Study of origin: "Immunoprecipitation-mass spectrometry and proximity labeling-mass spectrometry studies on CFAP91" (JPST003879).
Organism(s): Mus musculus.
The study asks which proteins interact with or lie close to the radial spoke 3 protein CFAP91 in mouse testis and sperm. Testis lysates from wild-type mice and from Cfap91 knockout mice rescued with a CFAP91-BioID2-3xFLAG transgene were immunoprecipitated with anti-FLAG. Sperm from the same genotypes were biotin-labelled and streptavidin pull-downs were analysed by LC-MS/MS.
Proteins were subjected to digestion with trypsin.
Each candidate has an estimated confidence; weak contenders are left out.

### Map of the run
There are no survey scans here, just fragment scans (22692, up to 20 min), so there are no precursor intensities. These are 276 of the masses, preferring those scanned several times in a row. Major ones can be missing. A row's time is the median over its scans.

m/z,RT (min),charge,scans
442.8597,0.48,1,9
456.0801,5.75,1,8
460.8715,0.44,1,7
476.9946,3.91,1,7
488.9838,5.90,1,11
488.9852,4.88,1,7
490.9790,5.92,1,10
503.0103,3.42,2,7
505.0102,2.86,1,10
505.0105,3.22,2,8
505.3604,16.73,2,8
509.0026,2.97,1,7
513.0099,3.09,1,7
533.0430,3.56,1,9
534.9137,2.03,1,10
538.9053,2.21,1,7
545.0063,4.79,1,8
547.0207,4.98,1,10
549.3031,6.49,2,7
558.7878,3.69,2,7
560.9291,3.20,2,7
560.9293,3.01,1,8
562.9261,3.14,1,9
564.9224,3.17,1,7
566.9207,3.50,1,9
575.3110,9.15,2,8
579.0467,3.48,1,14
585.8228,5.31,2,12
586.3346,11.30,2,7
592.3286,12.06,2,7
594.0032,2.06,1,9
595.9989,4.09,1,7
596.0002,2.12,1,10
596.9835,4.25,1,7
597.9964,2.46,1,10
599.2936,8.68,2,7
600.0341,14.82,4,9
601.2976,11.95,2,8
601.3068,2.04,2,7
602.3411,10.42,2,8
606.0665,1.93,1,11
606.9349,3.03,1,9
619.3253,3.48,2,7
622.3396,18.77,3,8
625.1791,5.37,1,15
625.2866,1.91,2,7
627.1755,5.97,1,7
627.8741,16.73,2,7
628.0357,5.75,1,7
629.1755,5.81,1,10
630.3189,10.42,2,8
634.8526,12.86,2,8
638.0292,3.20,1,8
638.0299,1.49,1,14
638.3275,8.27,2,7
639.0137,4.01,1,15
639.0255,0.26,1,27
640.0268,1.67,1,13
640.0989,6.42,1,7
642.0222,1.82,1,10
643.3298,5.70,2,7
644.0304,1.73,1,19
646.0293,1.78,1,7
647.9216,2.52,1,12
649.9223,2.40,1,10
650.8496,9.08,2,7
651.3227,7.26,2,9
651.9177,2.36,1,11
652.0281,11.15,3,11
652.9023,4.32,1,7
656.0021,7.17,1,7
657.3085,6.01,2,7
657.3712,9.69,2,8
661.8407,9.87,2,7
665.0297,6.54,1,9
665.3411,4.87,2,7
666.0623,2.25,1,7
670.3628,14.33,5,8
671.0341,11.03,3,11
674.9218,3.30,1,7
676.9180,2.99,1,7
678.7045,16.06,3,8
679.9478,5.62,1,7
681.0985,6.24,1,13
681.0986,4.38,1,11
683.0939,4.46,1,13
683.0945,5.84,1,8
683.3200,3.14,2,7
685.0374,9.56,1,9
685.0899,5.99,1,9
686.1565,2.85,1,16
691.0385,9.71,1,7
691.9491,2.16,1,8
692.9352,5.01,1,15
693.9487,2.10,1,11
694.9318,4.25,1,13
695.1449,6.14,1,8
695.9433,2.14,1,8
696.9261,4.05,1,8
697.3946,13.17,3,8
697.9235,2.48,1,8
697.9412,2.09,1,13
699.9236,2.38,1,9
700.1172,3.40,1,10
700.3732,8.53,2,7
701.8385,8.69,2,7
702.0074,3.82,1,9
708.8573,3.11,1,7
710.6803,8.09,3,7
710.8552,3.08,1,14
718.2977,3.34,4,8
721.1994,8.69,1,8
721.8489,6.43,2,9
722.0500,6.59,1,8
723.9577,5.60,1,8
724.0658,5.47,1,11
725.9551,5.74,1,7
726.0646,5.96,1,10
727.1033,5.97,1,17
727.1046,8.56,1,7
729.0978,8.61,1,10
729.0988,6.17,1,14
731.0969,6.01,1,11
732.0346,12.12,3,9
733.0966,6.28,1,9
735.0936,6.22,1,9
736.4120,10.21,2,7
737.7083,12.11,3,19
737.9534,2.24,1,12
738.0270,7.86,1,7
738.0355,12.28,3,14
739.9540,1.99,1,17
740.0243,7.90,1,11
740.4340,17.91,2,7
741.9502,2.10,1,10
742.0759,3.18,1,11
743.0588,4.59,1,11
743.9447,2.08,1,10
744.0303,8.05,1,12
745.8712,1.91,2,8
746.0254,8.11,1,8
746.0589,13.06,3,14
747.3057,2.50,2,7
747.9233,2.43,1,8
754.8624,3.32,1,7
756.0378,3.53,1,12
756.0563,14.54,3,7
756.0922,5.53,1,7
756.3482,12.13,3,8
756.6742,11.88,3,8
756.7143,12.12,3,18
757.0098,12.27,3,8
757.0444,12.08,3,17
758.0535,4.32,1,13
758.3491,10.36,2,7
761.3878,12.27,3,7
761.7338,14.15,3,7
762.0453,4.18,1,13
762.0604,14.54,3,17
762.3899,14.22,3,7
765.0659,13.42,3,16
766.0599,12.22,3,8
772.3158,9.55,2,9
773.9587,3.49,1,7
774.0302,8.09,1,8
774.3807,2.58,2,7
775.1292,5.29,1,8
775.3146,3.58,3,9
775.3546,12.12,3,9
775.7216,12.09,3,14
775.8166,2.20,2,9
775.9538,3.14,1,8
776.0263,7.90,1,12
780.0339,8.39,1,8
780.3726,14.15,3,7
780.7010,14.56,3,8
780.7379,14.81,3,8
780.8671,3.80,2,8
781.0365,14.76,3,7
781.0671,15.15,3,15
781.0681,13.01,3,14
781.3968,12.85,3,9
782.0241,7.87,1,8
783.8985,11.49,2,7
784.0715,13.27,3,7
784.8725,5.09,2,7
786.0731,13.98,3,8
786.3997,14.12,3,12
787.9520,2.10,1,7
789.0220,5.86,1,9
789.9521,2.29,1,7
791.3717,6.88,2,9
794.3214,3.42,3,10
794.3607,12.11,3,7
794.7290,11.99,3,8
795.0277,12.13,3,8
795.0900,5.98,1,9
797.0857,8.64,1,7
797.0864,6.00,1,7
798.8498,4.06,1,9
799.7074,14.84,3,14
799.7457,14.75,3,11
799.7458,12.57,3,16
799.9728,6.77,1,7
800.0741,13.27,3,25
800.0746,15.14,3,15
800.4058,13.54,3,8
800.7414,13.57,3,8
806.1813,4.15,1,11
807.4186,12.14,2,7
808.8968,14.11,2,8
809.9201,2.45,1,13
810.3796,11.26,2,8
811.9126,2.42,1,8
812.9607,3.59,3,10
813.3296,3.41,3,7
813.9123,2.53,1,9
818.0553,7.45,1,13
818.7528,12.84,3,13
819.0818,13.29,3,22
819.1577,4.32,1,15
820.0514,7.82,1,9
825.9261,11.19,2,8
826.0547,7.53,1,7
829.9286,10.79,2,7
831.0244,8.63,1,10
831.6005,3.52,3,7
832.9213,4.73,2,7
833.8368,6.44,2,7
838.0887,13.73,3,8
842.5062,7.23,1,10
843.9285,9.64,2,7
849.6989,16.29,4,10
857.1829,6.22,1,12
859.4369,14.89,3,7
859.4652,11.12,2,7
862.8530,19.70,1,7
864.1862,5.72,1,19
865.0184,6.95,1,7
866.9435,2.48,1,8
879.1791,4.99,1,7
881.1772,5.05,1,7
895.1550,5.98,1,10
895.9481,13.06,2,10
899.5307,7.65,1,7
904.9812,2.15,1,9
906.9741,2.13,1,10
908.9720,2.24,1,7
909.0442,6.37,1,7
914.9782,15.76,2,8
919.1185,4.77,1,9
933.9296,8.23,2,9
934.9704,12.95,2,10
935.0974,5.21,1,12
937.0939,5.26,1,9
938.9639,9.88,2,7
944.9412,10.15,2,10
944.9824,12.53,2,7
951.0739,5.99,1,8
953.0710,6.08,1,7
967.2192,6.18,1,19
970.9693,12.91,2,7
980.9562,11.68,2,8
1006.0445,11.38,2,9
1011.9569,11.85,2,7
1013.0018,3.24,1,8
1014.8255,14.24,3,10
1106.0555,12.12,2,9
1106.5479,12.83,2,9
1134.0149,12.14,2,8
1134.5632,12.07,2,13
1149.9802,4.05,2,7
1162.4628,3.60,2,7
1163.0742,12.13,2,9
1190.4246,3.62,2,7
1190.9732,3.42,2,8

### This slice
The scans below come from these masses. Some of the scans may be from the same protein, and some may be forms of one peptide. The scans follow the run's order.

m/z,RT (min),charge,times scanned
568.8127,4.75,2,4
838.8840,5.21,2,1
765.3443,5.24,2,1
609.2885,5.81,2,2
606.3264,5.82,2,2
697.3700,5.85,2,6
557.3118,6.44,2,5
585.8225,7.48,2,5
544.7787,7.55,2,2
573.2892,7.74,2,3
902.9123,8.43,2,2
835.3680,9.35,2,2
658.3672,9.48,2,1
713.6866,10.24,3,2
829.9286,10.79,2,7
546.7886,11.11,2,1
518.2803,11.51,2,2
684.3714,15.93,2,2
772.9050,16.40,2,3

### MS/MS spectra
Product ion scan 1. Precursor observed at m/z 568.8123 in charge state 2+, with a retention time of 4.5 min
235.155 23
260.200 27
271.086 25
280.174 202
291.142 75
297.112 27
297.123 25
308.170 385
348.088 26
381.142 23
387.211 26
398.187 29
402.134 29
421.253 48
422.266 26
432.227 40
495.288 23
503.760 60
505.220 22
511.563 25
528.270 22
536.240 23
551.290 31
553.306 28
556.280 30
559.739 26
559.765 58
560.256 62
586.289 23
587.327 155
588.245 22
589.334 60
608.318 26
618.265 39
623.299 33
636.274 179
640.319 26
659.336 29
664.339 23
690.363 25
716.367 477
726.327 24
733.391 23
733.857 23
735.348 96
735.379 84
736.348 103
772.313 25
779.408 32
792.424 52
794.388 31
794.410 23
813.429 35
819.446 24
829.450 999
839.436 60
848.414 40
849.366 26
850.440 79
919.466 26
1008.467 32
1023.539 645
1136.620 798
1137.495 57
Sequence: LH(cam)LEGQQVR (probable)
Annotated peaks: 829.450: y7, 1136.620: prec, 1023.539: y8, 716.367: y6, 308.170: b2, 280.174: a2, 587.327: y5, 735.379: b6, 503.760: y8-NH3++, 421.253: b3, 432.227: b7++

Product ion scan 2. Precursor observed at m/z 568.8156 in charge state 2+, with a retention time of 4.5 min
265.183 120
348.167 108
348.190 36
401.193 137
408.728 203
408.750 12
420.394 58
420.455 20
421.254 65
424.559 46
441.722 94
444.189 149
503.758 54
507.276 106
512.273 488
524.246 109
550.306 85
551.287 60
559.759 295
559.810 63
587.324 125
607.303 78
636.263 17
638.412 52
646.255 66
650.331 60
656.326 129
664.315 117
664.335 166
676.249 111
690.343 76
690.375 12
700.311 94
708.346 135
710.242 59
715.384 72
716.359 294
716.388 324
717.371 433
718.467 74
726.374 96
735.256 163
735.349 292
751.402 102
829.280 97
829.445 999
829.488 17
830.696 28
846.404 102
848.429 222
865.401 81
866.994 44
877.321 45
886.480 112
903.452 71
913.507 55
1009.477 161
Sequence: LH(cam)LEGQQVR (possible)
Annotated peaks: 829.445: y7, 512.273: y8++, 717.371: b6-H2O, 716.359: y6, 587.324: y5, 846.404: b7-NH3, 550.306: b4, 421.254: b3, 559.810: prec-H2O++, 503.758: y8-NH3++

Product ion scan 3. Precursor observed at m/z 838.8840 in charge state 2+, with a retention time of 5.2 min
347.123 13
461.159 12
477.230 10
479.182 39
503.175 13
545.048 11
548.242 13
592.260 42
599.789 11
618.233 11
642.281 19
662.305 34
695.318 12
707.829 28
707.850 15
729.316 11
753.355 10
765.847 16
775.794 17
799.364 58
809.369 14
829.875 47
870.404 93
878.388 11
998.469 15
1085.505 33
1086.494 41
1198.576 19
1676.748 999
Sequence: FDSELSQAHEETQR (confident)
Annotated peaks: 1676.748: prec, 870.404: y7, 799.364: y6, 829.875: prec-H2O++, 592.260: b5, 479.182: b4, 662.305: y5, 1085.505: y9, 707.829: y12++, 1198.576: y10, 998.469: y8, 461.159: b4-H2O, 599.789: y10++, 878.388: b8

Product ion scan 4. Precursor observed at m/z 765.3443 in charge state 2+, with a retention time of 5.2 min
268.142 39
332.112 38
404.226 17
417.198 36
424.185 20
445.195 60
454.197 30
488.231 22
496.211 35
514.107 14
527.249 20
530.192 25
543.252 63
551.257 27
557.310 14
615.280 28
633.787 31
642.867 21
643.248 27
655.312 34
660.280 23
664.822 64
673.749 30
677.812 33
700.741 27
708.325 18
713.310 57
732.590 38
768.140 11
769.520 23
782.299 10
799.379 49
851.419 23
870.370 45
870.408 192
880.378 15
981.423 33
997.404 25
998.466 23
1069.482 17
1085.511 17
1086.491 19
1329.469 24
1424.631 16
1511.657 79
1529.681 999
Against scan 3, this peptide measures about 147.08 Da lighter. Shared peaks include that scan's y6, y7, y8 and y9. Moved by the same mass: scan 3's b4 to 332.112 (b3 here).
Sequence: DSELSQAHEETQR (confident)
Annotated peaks: 1529.681: prec, 870.408: y7, 543.252: y9++, 445.195: b4, 713.310: b7-H2O, 799.379: y6, 332.112: b3, 417.198: a4, 655.312: y11-H2O++, 981.423: y8-NH3, 643.248: b6-NH3, 997.404: b9, 998.466: y8, 660.280: b6, 404.226: y3, 1085.511: y9

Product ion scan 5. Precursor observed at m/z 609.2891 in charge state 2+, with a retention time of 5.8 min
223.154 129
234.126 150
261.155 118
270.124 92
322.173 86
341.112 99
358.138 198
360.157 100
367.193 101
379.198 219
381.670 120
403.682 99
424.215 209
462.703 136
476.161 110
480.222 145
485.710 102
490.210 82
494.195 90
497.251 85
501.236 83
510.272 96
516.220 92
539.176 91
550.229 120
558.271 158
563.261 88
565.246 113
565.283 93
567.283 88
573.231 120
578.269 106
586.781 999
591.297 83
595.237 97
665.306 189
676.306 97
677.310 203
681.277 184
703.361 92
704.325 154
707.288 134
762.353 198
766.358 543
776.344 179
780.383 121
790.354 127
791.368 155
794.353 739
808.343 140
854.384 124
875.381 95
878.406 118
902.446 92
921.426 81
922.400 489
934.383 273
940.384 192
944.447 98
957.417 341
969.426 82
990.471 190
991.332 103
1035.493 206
Sequence: LFYELEM(ox)EK (possible)
Annotated peaks: 794.353: y6, 424.215: b3, 940.384: y7-NH3, 665.306: y5, 261.155: b2

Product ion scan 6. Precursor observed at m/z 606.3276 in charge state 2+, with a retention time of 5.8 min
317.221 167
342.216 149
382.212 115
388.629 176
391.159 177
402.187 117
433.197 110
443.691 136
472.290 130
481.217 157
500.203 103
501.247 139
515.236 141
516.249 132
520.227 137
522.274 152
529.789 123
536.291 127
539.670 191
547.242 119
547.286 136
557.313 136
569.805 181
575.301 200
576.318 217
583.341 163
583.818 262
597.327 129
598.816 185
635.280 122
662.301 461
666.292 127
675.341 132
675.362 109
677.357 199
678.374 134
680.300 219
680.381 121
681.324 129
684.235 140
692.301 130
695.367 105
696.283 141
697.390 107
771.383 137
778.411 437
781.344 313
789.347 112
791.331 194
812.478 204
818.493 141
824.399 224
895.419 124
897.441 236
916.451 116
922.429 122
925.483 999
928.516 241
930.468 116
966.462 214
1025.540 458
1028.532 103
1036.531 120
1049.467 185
Sequence: (cam)-KTFTTGMAAVK (possible); K(cam)TFTTGMAAVK (unlikely)
Annotated peaks (top candidate): 925.483: y9, 778.411: y8, 824.399: b7, 576.318: y6, 966.462: b9, 677.357: y7, 317.221: y3, 675.341: b6-H2O, 597.327: prec-H2O++, 895.419: b8

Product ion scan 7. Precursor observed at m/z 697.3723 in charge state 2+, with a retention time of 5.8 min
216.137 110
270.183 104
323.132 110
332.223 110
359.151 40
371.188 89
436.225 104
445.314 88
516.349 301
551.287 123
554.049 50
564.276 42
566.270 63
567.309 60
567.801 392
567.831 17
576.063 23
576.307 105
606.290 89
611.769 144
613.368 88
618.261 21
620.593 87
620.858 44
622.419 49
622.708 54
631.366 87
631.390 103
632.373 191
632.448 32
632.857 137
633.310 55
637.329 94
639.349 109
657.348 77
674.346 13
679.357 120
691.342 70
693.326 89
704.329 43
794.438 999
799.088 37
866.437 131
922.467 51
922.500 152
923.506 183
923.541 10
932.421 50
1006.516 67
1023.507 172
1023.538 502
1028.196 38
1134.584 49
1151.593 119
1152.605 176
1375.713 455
Sequence: ELQTQYDALK(cam)K (likely); ELQTQYDALKK(cam) (unlikely)
Annotated peaks (top candidate): 794.438: y6, 1023.538: y8, 567.801: y9-NH3++, 516.349: y4, 922.500: y7, 632.857: y10++, 1151.593: y9, 332.223: y2, 576.307: y9++, 371.188: b3, 445.314: y3, 613.368: y5-H2O, 631.366: y5, 1006.516: y8-NH3, 567.309: y9-H2O++, 1134.584: y9-NH3

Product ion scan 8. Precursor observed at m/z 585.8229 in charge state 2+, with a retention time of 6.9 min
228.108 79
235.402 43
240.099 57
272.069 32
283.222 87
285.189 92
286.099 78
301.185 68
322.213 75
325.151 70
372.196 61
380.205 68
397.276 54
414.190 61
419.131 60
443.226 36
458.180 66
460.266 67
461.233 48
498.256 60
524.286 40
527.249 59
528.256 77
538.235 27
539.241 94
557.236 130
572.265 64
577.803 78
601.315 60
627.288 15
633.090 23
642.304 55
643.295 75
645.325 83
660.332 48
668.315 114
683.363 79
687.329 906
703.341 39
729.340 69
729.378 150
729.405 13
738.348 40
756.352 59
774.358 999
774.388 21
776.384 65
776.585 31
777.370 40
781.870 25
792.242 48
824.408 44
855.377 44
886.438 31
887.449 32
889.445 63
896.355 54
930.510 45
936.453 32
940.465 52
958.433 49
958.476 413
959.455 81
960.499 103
Sequence: VLAISPEE(cam)QK (likely)
Annotated peaks: 774.358: y6, 687.329: y5, 958.476: y8, 572.265: y4-H2O, 756.352: y6-H2O, 397.276: b4, 940.465: y8-H2O, 461.233: y3, 443.226: y3-H2O, 887.449: y7

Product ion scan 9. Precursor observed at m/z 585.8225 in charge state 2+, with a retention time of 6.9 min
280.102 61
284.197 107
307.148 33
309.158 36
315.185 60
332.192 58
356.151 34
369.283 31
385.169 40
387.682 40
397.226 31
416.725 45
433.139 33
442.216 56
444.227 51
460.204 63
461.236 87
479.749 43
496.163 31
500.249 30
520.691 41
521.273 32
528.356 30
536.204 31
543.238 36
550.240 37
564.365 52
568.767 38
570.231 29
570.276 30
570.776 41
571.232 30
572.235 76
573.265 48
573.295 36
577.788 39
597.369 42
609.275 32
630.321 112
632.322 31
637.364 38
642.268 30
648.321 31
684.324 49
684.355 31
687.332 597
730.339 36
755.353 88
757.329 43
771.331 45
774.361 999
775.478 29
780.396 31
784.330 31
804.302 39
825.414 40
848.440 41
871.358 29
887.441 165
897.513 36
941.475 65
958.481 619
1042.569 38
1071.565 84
Sequence: VLAISPEE(cam)QK (unlikely); VLAISPEEQK(cam) (unlikely)
Annotated peaks (top candidate): 774.361: y6, 958.481: y8, 687.332: y5, 887.441: y7, 284.197: b3, 461.236: y3, 1071.565: y9, 444.227: y7++, 757.329: y6-NH3, 479.749: y8++, 387.682: y6++

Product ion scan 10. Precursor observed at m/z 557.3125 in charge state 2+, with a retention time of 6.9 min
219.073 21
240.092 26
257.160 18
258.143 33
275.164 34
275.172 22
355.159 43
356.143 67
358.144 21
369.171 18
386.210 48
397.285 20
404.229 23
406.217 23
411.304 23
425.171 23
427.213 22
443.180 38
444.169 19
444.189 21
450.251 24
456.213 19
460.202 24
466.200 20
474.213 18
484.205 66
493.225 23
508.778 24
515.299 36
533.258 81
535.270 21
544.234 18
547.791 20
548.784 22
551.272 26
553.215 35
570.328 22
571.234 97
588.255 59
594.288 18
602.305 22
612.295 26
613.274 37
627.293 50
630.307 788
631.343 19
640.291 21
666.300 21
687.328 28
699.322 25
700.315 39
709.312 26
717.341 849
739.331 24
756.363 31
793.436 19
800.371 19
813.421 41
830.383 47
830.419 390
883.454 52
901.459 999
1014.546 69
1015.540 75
Sequence: VLAISPEEQK (confident)
Annotated peaks: 901.459: y8, 717.341: y6, 630.307: y5, 830.419: y7, 533.258: y4, 1014.546: y9, 356.143: internal PEE, 484.205: internal PEEQ, 883.454: y8-H2O, 386.210: y3-H2O, 700.315: y6-NH3, 443.180: internal SPEE, 613.274: y5-NH3, 258.143: y2-NH3, 612.295: y5-H2O, 699.322: y6-H2O, 275.172: y2, 397.285: b4, 257.160: y2-H2O

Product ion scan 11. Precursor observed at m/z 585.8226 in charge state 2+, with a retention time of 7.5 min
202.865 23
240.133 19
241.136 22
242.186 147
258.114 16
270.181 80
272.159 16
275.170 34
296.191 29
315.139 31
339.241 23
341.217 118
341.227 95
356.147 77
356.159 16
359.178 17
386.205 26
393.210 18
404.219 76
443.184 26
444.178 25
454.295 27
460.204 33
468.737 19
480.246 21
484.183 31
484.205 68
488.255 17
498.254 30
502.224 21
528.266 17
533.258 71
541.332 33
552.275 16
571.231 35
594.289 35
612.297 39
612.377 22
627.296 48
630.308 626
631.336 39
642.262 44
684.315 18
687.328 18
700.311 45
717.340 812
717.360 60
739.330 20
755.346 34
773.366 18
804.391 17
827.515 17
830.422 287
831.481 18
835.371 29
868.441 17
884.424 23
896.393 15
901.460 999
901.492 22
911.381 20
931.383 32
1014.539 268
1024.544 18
Relative to scan 10, this peptide measures about 57.02 Da heavier. Shared peaks include scan 10's y2, y4, y5, y6, y7, y8 and y9. Shifted by that mass: scan 10's b4 to 454.295.
Sequence: (cam)-VLAISPEEQK (probable)
Annotated peaks: 901.460: y8, 717.340: y6, 630.308: y5, 830.422: y7, 1014.539: y9, 242.186: a2, 341.217: b3, 270.181: b2, 356.147: internal PEE, 404.219: y3, 533.258: y4, 484.205: internal PEEQ, 700.311: y6-NH3, 612.297: y5-H2O, 275.170: y2, 541.332: b5, 454.295: b4, 386.205: y3-H2O, 884.424: y8-NH3, 1024.544: b9, 359.178: y6++, 272.159: internal AIS

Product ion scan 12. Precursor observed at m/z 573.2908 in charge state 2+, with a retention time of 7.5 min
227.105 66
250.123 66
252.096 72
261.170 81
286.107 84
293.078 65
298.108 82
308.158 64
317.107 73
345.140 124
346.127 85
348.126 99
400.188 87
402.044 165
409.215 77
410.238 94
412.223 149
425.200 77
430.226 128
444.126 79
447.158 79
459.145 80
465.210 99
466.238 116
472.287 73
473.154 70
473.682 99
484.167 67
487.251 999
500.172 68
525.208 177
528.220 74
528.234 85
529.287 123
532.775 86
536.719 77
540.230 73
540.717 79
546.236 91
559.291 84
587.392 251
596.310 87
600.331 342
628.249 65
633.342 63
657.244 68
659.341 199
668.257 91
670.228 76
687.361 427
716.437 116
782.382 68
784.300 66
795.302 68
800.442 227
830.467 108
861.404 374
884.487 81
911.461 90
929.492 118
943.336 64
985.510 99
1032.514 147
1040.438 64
Sequence: SEELSLPE(cam)GK (likely)
Annotated peaks: 487.251: y4, 687.361: y6, 600.331: y5, 800.442: y7, 929.492: y8, 546.236: b5, 911.461: y8-H2O, 528.234: b5-H2O, 346.127: b3

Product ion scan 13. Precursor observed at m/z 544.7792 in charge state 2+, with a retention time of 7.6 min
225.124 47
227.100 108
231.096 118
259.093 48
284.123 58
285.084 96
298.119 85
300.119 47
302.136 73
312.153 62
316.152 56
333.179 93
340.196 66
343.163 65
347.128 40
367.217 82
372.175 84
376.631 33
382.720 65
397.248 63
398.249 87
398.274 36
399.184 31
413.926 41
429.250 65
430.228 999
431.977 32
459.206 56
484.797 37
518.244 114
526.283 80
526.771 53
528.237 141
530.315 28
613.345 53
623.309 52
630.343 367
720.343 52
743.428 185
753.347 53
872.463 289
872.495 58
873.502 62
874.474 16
Sequence: SEELSLPEGK (confident)
Annotated peaks: 430.228: y4, 630.343: y6, 872.463: y8, 743.428: y7, 231.096: internal EE-CO, 227.100: internal PE, 333.179: y3, 372.175: internal EEL, 526.283: y5-NH3, 284.123: internal PEG, 316.152: y3-NH3, 459.206: b4, 259.093: internal EE

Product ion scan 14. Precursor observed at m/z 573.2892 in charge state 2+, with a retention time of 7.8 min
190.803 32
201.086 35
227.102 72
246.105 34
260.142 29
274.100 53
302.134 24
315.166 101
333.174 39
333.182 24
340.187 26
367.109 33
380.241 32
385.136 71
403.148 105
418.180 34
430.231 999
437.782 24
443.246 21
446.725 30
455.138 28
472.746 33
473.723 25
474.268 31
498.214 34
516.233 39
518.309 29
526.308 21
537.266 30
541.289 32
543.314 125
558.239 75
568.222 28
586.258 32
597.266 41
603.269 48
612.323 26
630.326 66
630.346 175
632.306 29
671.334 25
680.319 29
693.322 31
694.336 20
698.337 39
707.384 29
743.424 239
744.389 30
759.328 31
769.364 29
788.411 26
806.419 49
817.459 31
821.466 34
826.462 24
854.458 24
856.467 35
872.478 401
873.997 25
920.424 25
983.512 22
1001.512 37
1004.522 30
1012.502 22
Against scan 13, the neutral mass is about 57.02 Da heavier. Shared peaks include scan 13's y3, y4, y6, y7 and y8. Moved by the same mass: scan 13's b4 to 516.233.
Sequence: (cam)-SEELSLPEGK (possible)
Annotated peaks: 430.231: y4, 872.478: y8, 743.424: y7, 630.346: y6, 543.314: y5, 403.148: b3, 315.166: y3-H2O, 227.102: internal PE, 385.136: b3-H2O, 274.100: b2, 603.269: b5, 698.337: b6-H2O, 333.174: y3, 516.233: b4, 1001.512: y9, 498.214: b4-H2O, 246.105: a2, 340.187: internal LPE, 854.458: y8-H2O, 983.512: y9-H2O

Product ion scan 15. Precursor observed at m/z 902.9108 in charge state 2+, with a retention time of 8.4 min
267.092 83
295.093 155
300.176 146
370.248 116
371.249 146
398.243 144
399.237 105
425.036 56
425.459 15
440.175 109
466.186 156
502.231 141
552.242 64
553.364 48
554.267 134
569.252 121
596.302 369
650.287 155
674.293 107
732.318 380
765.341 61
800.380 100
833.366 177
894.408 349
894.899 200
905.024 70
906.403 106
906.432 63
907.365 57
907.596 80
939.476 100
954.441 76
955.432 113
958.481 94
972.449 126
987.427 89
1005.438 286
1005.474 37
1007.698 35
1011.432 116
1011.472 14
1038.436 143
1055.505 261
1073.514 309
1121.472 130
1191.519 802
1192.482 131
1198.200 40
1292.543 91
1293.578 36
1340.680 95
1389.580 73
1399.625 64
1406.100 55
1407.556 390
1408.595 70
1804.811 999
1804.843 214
Sequence: IANVDTADTATYYC(cam)AR (confident)
Annotated peaks: 1804.811: prec, 1191.519: y10, 732.318: y5, 596.302: b6-H2O, 894.408: prec-NH3++, 1073.514: b11, 1005.438: y8, 1055.505: b11-H2O, 833.366: y6, 398.243: b4, 972.449: b10, 569.252: y4, 370.248: a4, 955.432: b10-NH3, 800.380: b8, 1292.543: y11, 987.427: y8-H2O, 954.441: b10-H2O, 1389.580: y12-H2O, 1399.625: b13

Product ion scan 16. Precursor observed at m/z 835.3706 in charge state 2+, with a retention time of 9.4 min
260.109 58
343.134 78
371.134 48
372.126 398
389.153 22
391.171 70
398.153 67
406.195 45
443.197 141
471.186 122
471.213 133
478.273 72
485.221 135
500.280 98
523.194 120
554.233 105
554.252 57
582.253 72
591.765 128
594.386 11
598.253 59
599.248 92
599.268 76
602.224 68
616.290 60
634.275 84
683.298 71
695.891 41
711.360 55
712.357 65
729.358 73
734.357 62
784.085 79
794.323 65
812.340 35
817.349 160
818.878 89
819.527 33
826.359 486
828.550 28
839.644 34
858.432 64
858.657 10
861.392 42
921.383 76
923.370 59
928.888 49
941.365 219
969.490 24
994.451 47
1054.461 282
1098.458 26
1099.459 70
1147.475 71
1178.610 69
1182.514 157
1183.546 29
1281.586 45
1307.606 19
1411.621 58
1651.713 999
Sequence: QMEVQLEEEYEDK (confident)
Annotated peaks: 826.359: prec-H2O++, 372.126: b3-NH3, 1054.461: y8, 941.365: y7, 1182.514: y9, 591.765: y9++, 471.186: y7++, 599.248: b5-NH3, 729.358: b6, 683.298: y5, 1099.459: b9-NH3, 398.153: y6-NH3++, 794.323: y6-H2O, 923.370: y7-H2O, 260.109: b2, 554.252: y4, 711.360: b6-H2O, 371.134: b3-H2O, 1281.586: y10, 812.340: y6, 1098.458: b9-H2O, 389.153: b3

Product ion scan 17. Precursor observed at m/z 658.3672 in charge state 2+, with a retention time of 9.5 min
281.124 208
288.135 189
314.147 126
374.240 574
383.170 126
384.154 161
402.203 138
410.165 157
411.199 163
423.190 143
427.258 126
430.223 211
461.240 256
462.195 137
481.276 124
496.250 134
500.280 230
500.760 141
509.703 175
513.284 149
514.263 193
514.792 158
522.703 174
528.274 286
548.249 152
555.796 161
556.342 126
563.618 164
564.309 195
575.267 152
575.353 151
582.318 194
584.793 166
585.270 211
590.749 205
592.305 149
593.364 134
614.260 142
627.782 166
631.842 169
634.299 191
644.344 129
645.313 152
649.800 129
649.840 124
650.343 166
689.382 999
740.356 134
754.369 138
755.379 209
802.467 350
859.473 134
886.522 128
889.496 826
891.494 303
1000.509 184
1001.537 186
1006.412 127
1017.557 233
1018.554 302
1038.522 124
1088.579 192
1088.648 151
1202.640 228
Sequence: LGQQSIDISNIK (confident)
Annotated peaks: 689.382: y6, 889.496: y8, 374.240: y3, 802.467: y7, 1017.557: y9, 500.280: y9-H2O++, 1202.640: y11, 564.309: y10-H2O++, 514.263: b5, 496.250: b5-H2O, 314.147: internal GQQ, 556.342: y5-H2O, 1038.522: b10-H2O

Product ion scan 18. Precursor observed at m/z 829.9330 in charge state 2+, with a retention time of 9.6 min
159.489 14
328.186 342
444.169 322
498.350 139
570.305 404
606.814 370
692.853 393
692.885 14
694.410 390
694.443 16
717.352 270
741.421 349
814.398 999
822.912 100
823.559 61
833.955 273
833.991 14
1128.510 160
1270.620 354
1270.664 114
Sequence: FHREFPKFFTFR (probable)
Annotated peaks: 814.398: b6, 570.305: y4, 717.352: b5

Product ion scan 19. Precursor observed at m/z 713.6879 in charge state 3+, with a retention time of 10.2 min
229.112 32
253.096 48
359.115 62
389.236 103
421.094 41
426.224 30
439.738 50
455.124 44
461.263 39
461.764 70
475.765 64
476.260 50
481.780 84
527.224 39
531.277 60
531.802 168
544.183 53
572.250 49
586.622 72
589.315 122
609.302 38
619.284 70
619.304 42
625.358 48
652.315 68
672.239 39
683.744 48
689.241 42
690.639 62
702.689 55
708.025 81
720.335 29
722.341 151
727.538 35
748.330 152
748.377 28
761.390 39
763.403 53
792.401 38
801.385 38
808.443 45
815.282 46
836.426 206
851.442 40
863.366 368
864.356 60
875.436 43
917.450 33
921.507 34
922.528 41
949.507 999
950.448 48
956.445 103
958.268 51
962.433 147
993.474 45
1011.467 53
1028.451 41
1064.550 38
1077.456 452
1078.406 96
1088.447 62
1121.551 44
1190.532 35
Sequence: VKLDHDGAILDVDEDDIEK (confident)
Annotated peaks: 949.507: b9, 1077.456: y9, 863.366: y7, 836.426: b8, 531.802: b10++, 748.330: y6, 962.433: y8, 589.315: b11++, 956.445: y17++, 389.236: y3, 708.025: prec-NH3+++, 619.284: y5, 652.315: y11++, 1011.467: y18-H2O++, 1190.532: y10, 921.507: a9

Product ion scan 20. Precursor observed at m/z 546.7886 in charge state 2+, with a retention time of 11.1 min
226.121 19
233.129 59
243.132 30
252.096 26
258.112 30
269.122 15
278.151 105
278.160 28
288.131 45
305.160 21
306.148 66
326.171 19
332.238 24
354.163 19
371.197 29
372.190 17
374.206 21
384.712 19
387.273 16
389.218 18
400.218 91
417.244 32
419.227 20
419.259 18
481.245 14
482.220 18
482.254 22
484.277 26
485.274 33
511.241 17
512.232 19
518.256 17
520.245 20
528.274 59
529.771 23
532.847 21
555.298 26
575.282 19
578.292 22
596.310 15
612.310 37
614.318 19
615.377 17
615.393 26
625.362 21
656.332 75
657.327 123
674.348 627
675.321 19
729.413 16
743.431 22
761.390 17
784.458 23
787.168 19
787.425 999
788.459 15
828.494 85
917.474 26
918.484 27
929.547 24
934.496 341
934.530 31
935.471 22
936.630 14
Sequence: (cam)-TFLQELER (probable)
Annotated peaks: 787.425: y6, 674.348: y5, 934.496: y7, 657.327: y5-NH3, 278.151: a2, 400.218: y3-NH3, 656.332: y5-H2O, 306.148: b2, 528.274: y4-H2O, 288.131: b2-H2O, 417.244: y3, 243.132: internal EL, 918.484: y7-NH3 isotope, 484.277: internal LQEL, 917.474: y7-NH3, 419.227: b3, 389.218: internal FLQ, 518.256: internal FLQE

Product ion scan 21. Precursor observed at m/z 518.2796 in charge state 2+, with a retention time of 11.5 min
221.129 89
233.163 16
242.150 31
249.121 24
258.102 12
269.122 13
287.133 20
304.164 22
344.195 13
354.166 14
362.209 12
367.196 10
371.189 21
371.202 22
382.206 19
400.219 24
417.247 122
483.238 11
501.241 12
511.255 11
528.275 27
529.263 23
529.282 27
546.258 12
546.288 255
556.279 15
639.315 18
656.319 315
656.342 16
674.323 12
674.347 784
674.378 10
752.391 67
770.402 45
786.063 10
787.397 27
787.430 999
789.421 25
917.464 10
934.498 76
Compared with scan 20, this peptide measures about 57.02 Da lighter. Shared peaks include that scan's y3, y5, y6 and y7. Moved by the same mass: that scan's b3 to 362.209.
Sequence: TFLQELER (confident)
Annotated peaks: 787.430: y6, 674.347: y5, 546.288: y4, 417.247: y3, 221.129: a2, 934.498: y7, 770.402: y6-NH3, 242.150: internal LQ, 528.275: y4-H2O, 249.121: b2, 400.219: y3-NH3, 529.263: y4-NH3, 304.164: y2, 287.133: y2-NH3, 656.342: y5-H2O, 344.195: b3-H2O, 362.209: b3, 917.464: y7-NH3

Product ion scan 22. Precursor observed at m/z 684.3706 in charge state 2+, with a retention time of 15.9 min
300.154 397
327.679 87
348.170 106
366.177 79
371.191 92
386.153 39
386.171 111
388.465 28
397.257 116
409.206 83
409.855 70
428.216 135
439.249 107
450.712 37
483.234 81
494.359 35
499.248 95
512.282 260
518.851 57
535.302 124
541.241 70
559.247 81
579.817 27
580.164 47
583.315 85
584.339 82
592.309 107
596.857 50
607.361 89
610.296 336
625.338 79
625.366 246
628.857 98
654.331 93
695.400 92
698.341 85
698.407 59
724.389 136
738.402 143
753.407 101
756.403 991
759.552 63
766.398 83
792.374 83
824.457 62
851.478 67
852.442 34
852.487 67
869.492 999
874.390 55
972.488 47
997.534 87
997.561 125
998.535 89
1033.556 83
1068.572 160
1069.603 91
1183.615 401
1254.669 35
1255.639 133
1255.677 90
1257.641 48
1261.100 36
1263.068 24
Sequence: LADAQIMLDHLK (confident)
Annotated peaks: 869.492: y7, 756.403: y6, 1183.615: y10, 300.154: b3, 512.282: y4, 625.366: y5, 1068.572: y9, 738.402: y6-H2O, 428.216: internal DAQI, 997.561: y8, 397.257: y3, 592.309: y10++, 499.248: b5, 371.191: b4, 607.361: y5-H2O, 583.315: y10-H2O++, 366.177: internal LDH, 851.478: y7-H2O, 852.487: y7-H2O isotope, 1254.669: y11

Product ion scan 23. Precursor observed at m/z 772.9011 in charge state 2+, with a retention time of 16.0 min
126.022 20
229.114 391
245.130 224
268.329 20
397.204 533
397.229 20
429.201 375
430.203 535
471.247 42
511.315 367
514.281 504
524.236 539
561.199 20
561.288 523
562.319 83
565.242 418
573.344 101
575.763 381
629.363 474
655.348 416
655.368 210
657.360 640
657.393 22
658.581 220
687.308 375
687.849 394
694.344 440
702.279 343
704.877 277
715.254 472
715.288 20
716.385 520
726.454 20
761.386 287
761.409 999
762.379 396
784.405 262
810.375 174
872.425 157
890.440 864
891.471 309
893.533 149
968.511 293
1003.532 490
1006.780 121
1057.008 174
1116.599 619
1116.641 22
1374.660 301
Sequence: AVEELLESLDLE(cam)K (unlikely); AVEELLESLD(cam)LEK (unlikely)
Annotated peaks (top candidate): 761.409: y6, 890.440: y7, 1116.599: y9, 561.288: y4, 1003.532: y8, 687.849: y11++, 429.201: b4, 784.405: b7, 655.368: b6, 872.425: y7-H2O, 471.247: internal VEEL

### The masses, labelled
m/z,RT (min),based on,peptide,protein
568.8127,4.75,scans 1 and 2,LH(cam)LEGQQVR,Myo18a
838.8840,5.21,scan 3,FDSELSQAHEETQR,Myo18a
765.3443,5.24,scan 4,DSELSQAHEETQR,Myo18a
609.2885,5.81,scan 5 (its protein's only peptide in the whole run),LFYELEM(ox)EK (only a guess),"Ccdc160, if the peptide is right (rests on one peptide)"
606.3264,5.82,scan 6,(cam)-KTFTTGMAAVK (uncertain),"Myo18a, if the peptide is right"
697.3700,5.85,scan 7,ELQTQYDALK(cam)K (uncertain),"Myo18a, if the peptide is right"
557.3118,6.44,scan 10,VLAISPEEQK,Myo18a
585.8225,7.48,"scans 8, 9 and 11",(cam)-VLAISPEEQK,Myo18a
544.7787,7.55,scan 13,SEELSLPEGK,Myo18a
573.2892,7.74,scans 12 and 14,SEELSLPE(cam)GK (uncertain),"Myo18a, if the peptide is right"
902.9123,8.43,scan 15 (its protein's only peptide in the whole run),IANVDTADTATYYC(cam)AR,Ighv8-8 (rests on one peptide)
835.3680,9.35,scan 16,QMEVQLEEEYEDK,Myo18a
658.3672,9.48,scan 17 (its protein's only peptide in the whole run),LGQQSIDISNIK,Gykl1 (rests on one peptide)
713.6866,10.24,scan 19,VKLDHDGAILDVDEDDIEK,Myo18a
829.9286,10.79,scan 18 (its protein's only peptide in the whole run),FHREFPKFFTFR,Acaca (rests on one peptide)
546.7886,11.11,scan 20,(cam)-TFLQELER,Myo18a
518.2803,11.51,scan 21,TFLQELER,Myo18a
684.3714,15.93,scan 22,LADAQIMLDHLK,Myo18a
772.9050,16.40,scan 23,AVEELLESLDLE(cam)K (only a guess),"Myo18a, if the peptide is right"

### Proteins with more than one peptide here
- Scans 1, 3, 4, 10, 11, 13, 16, 19, 20, 21 and 22: 9 peptides of Unconventional myosin-XVIIIa (Myo18a, Q9JMH9). These scans cover residues 368-377, 380-398, 651-660, 825-832, 1440-1448, 1459-1472, 1606-1618 and 1661-1672 of its 2050 residues. Scans 2, 6, 7, 8, 9, 12, 14 and 23 may belong here too.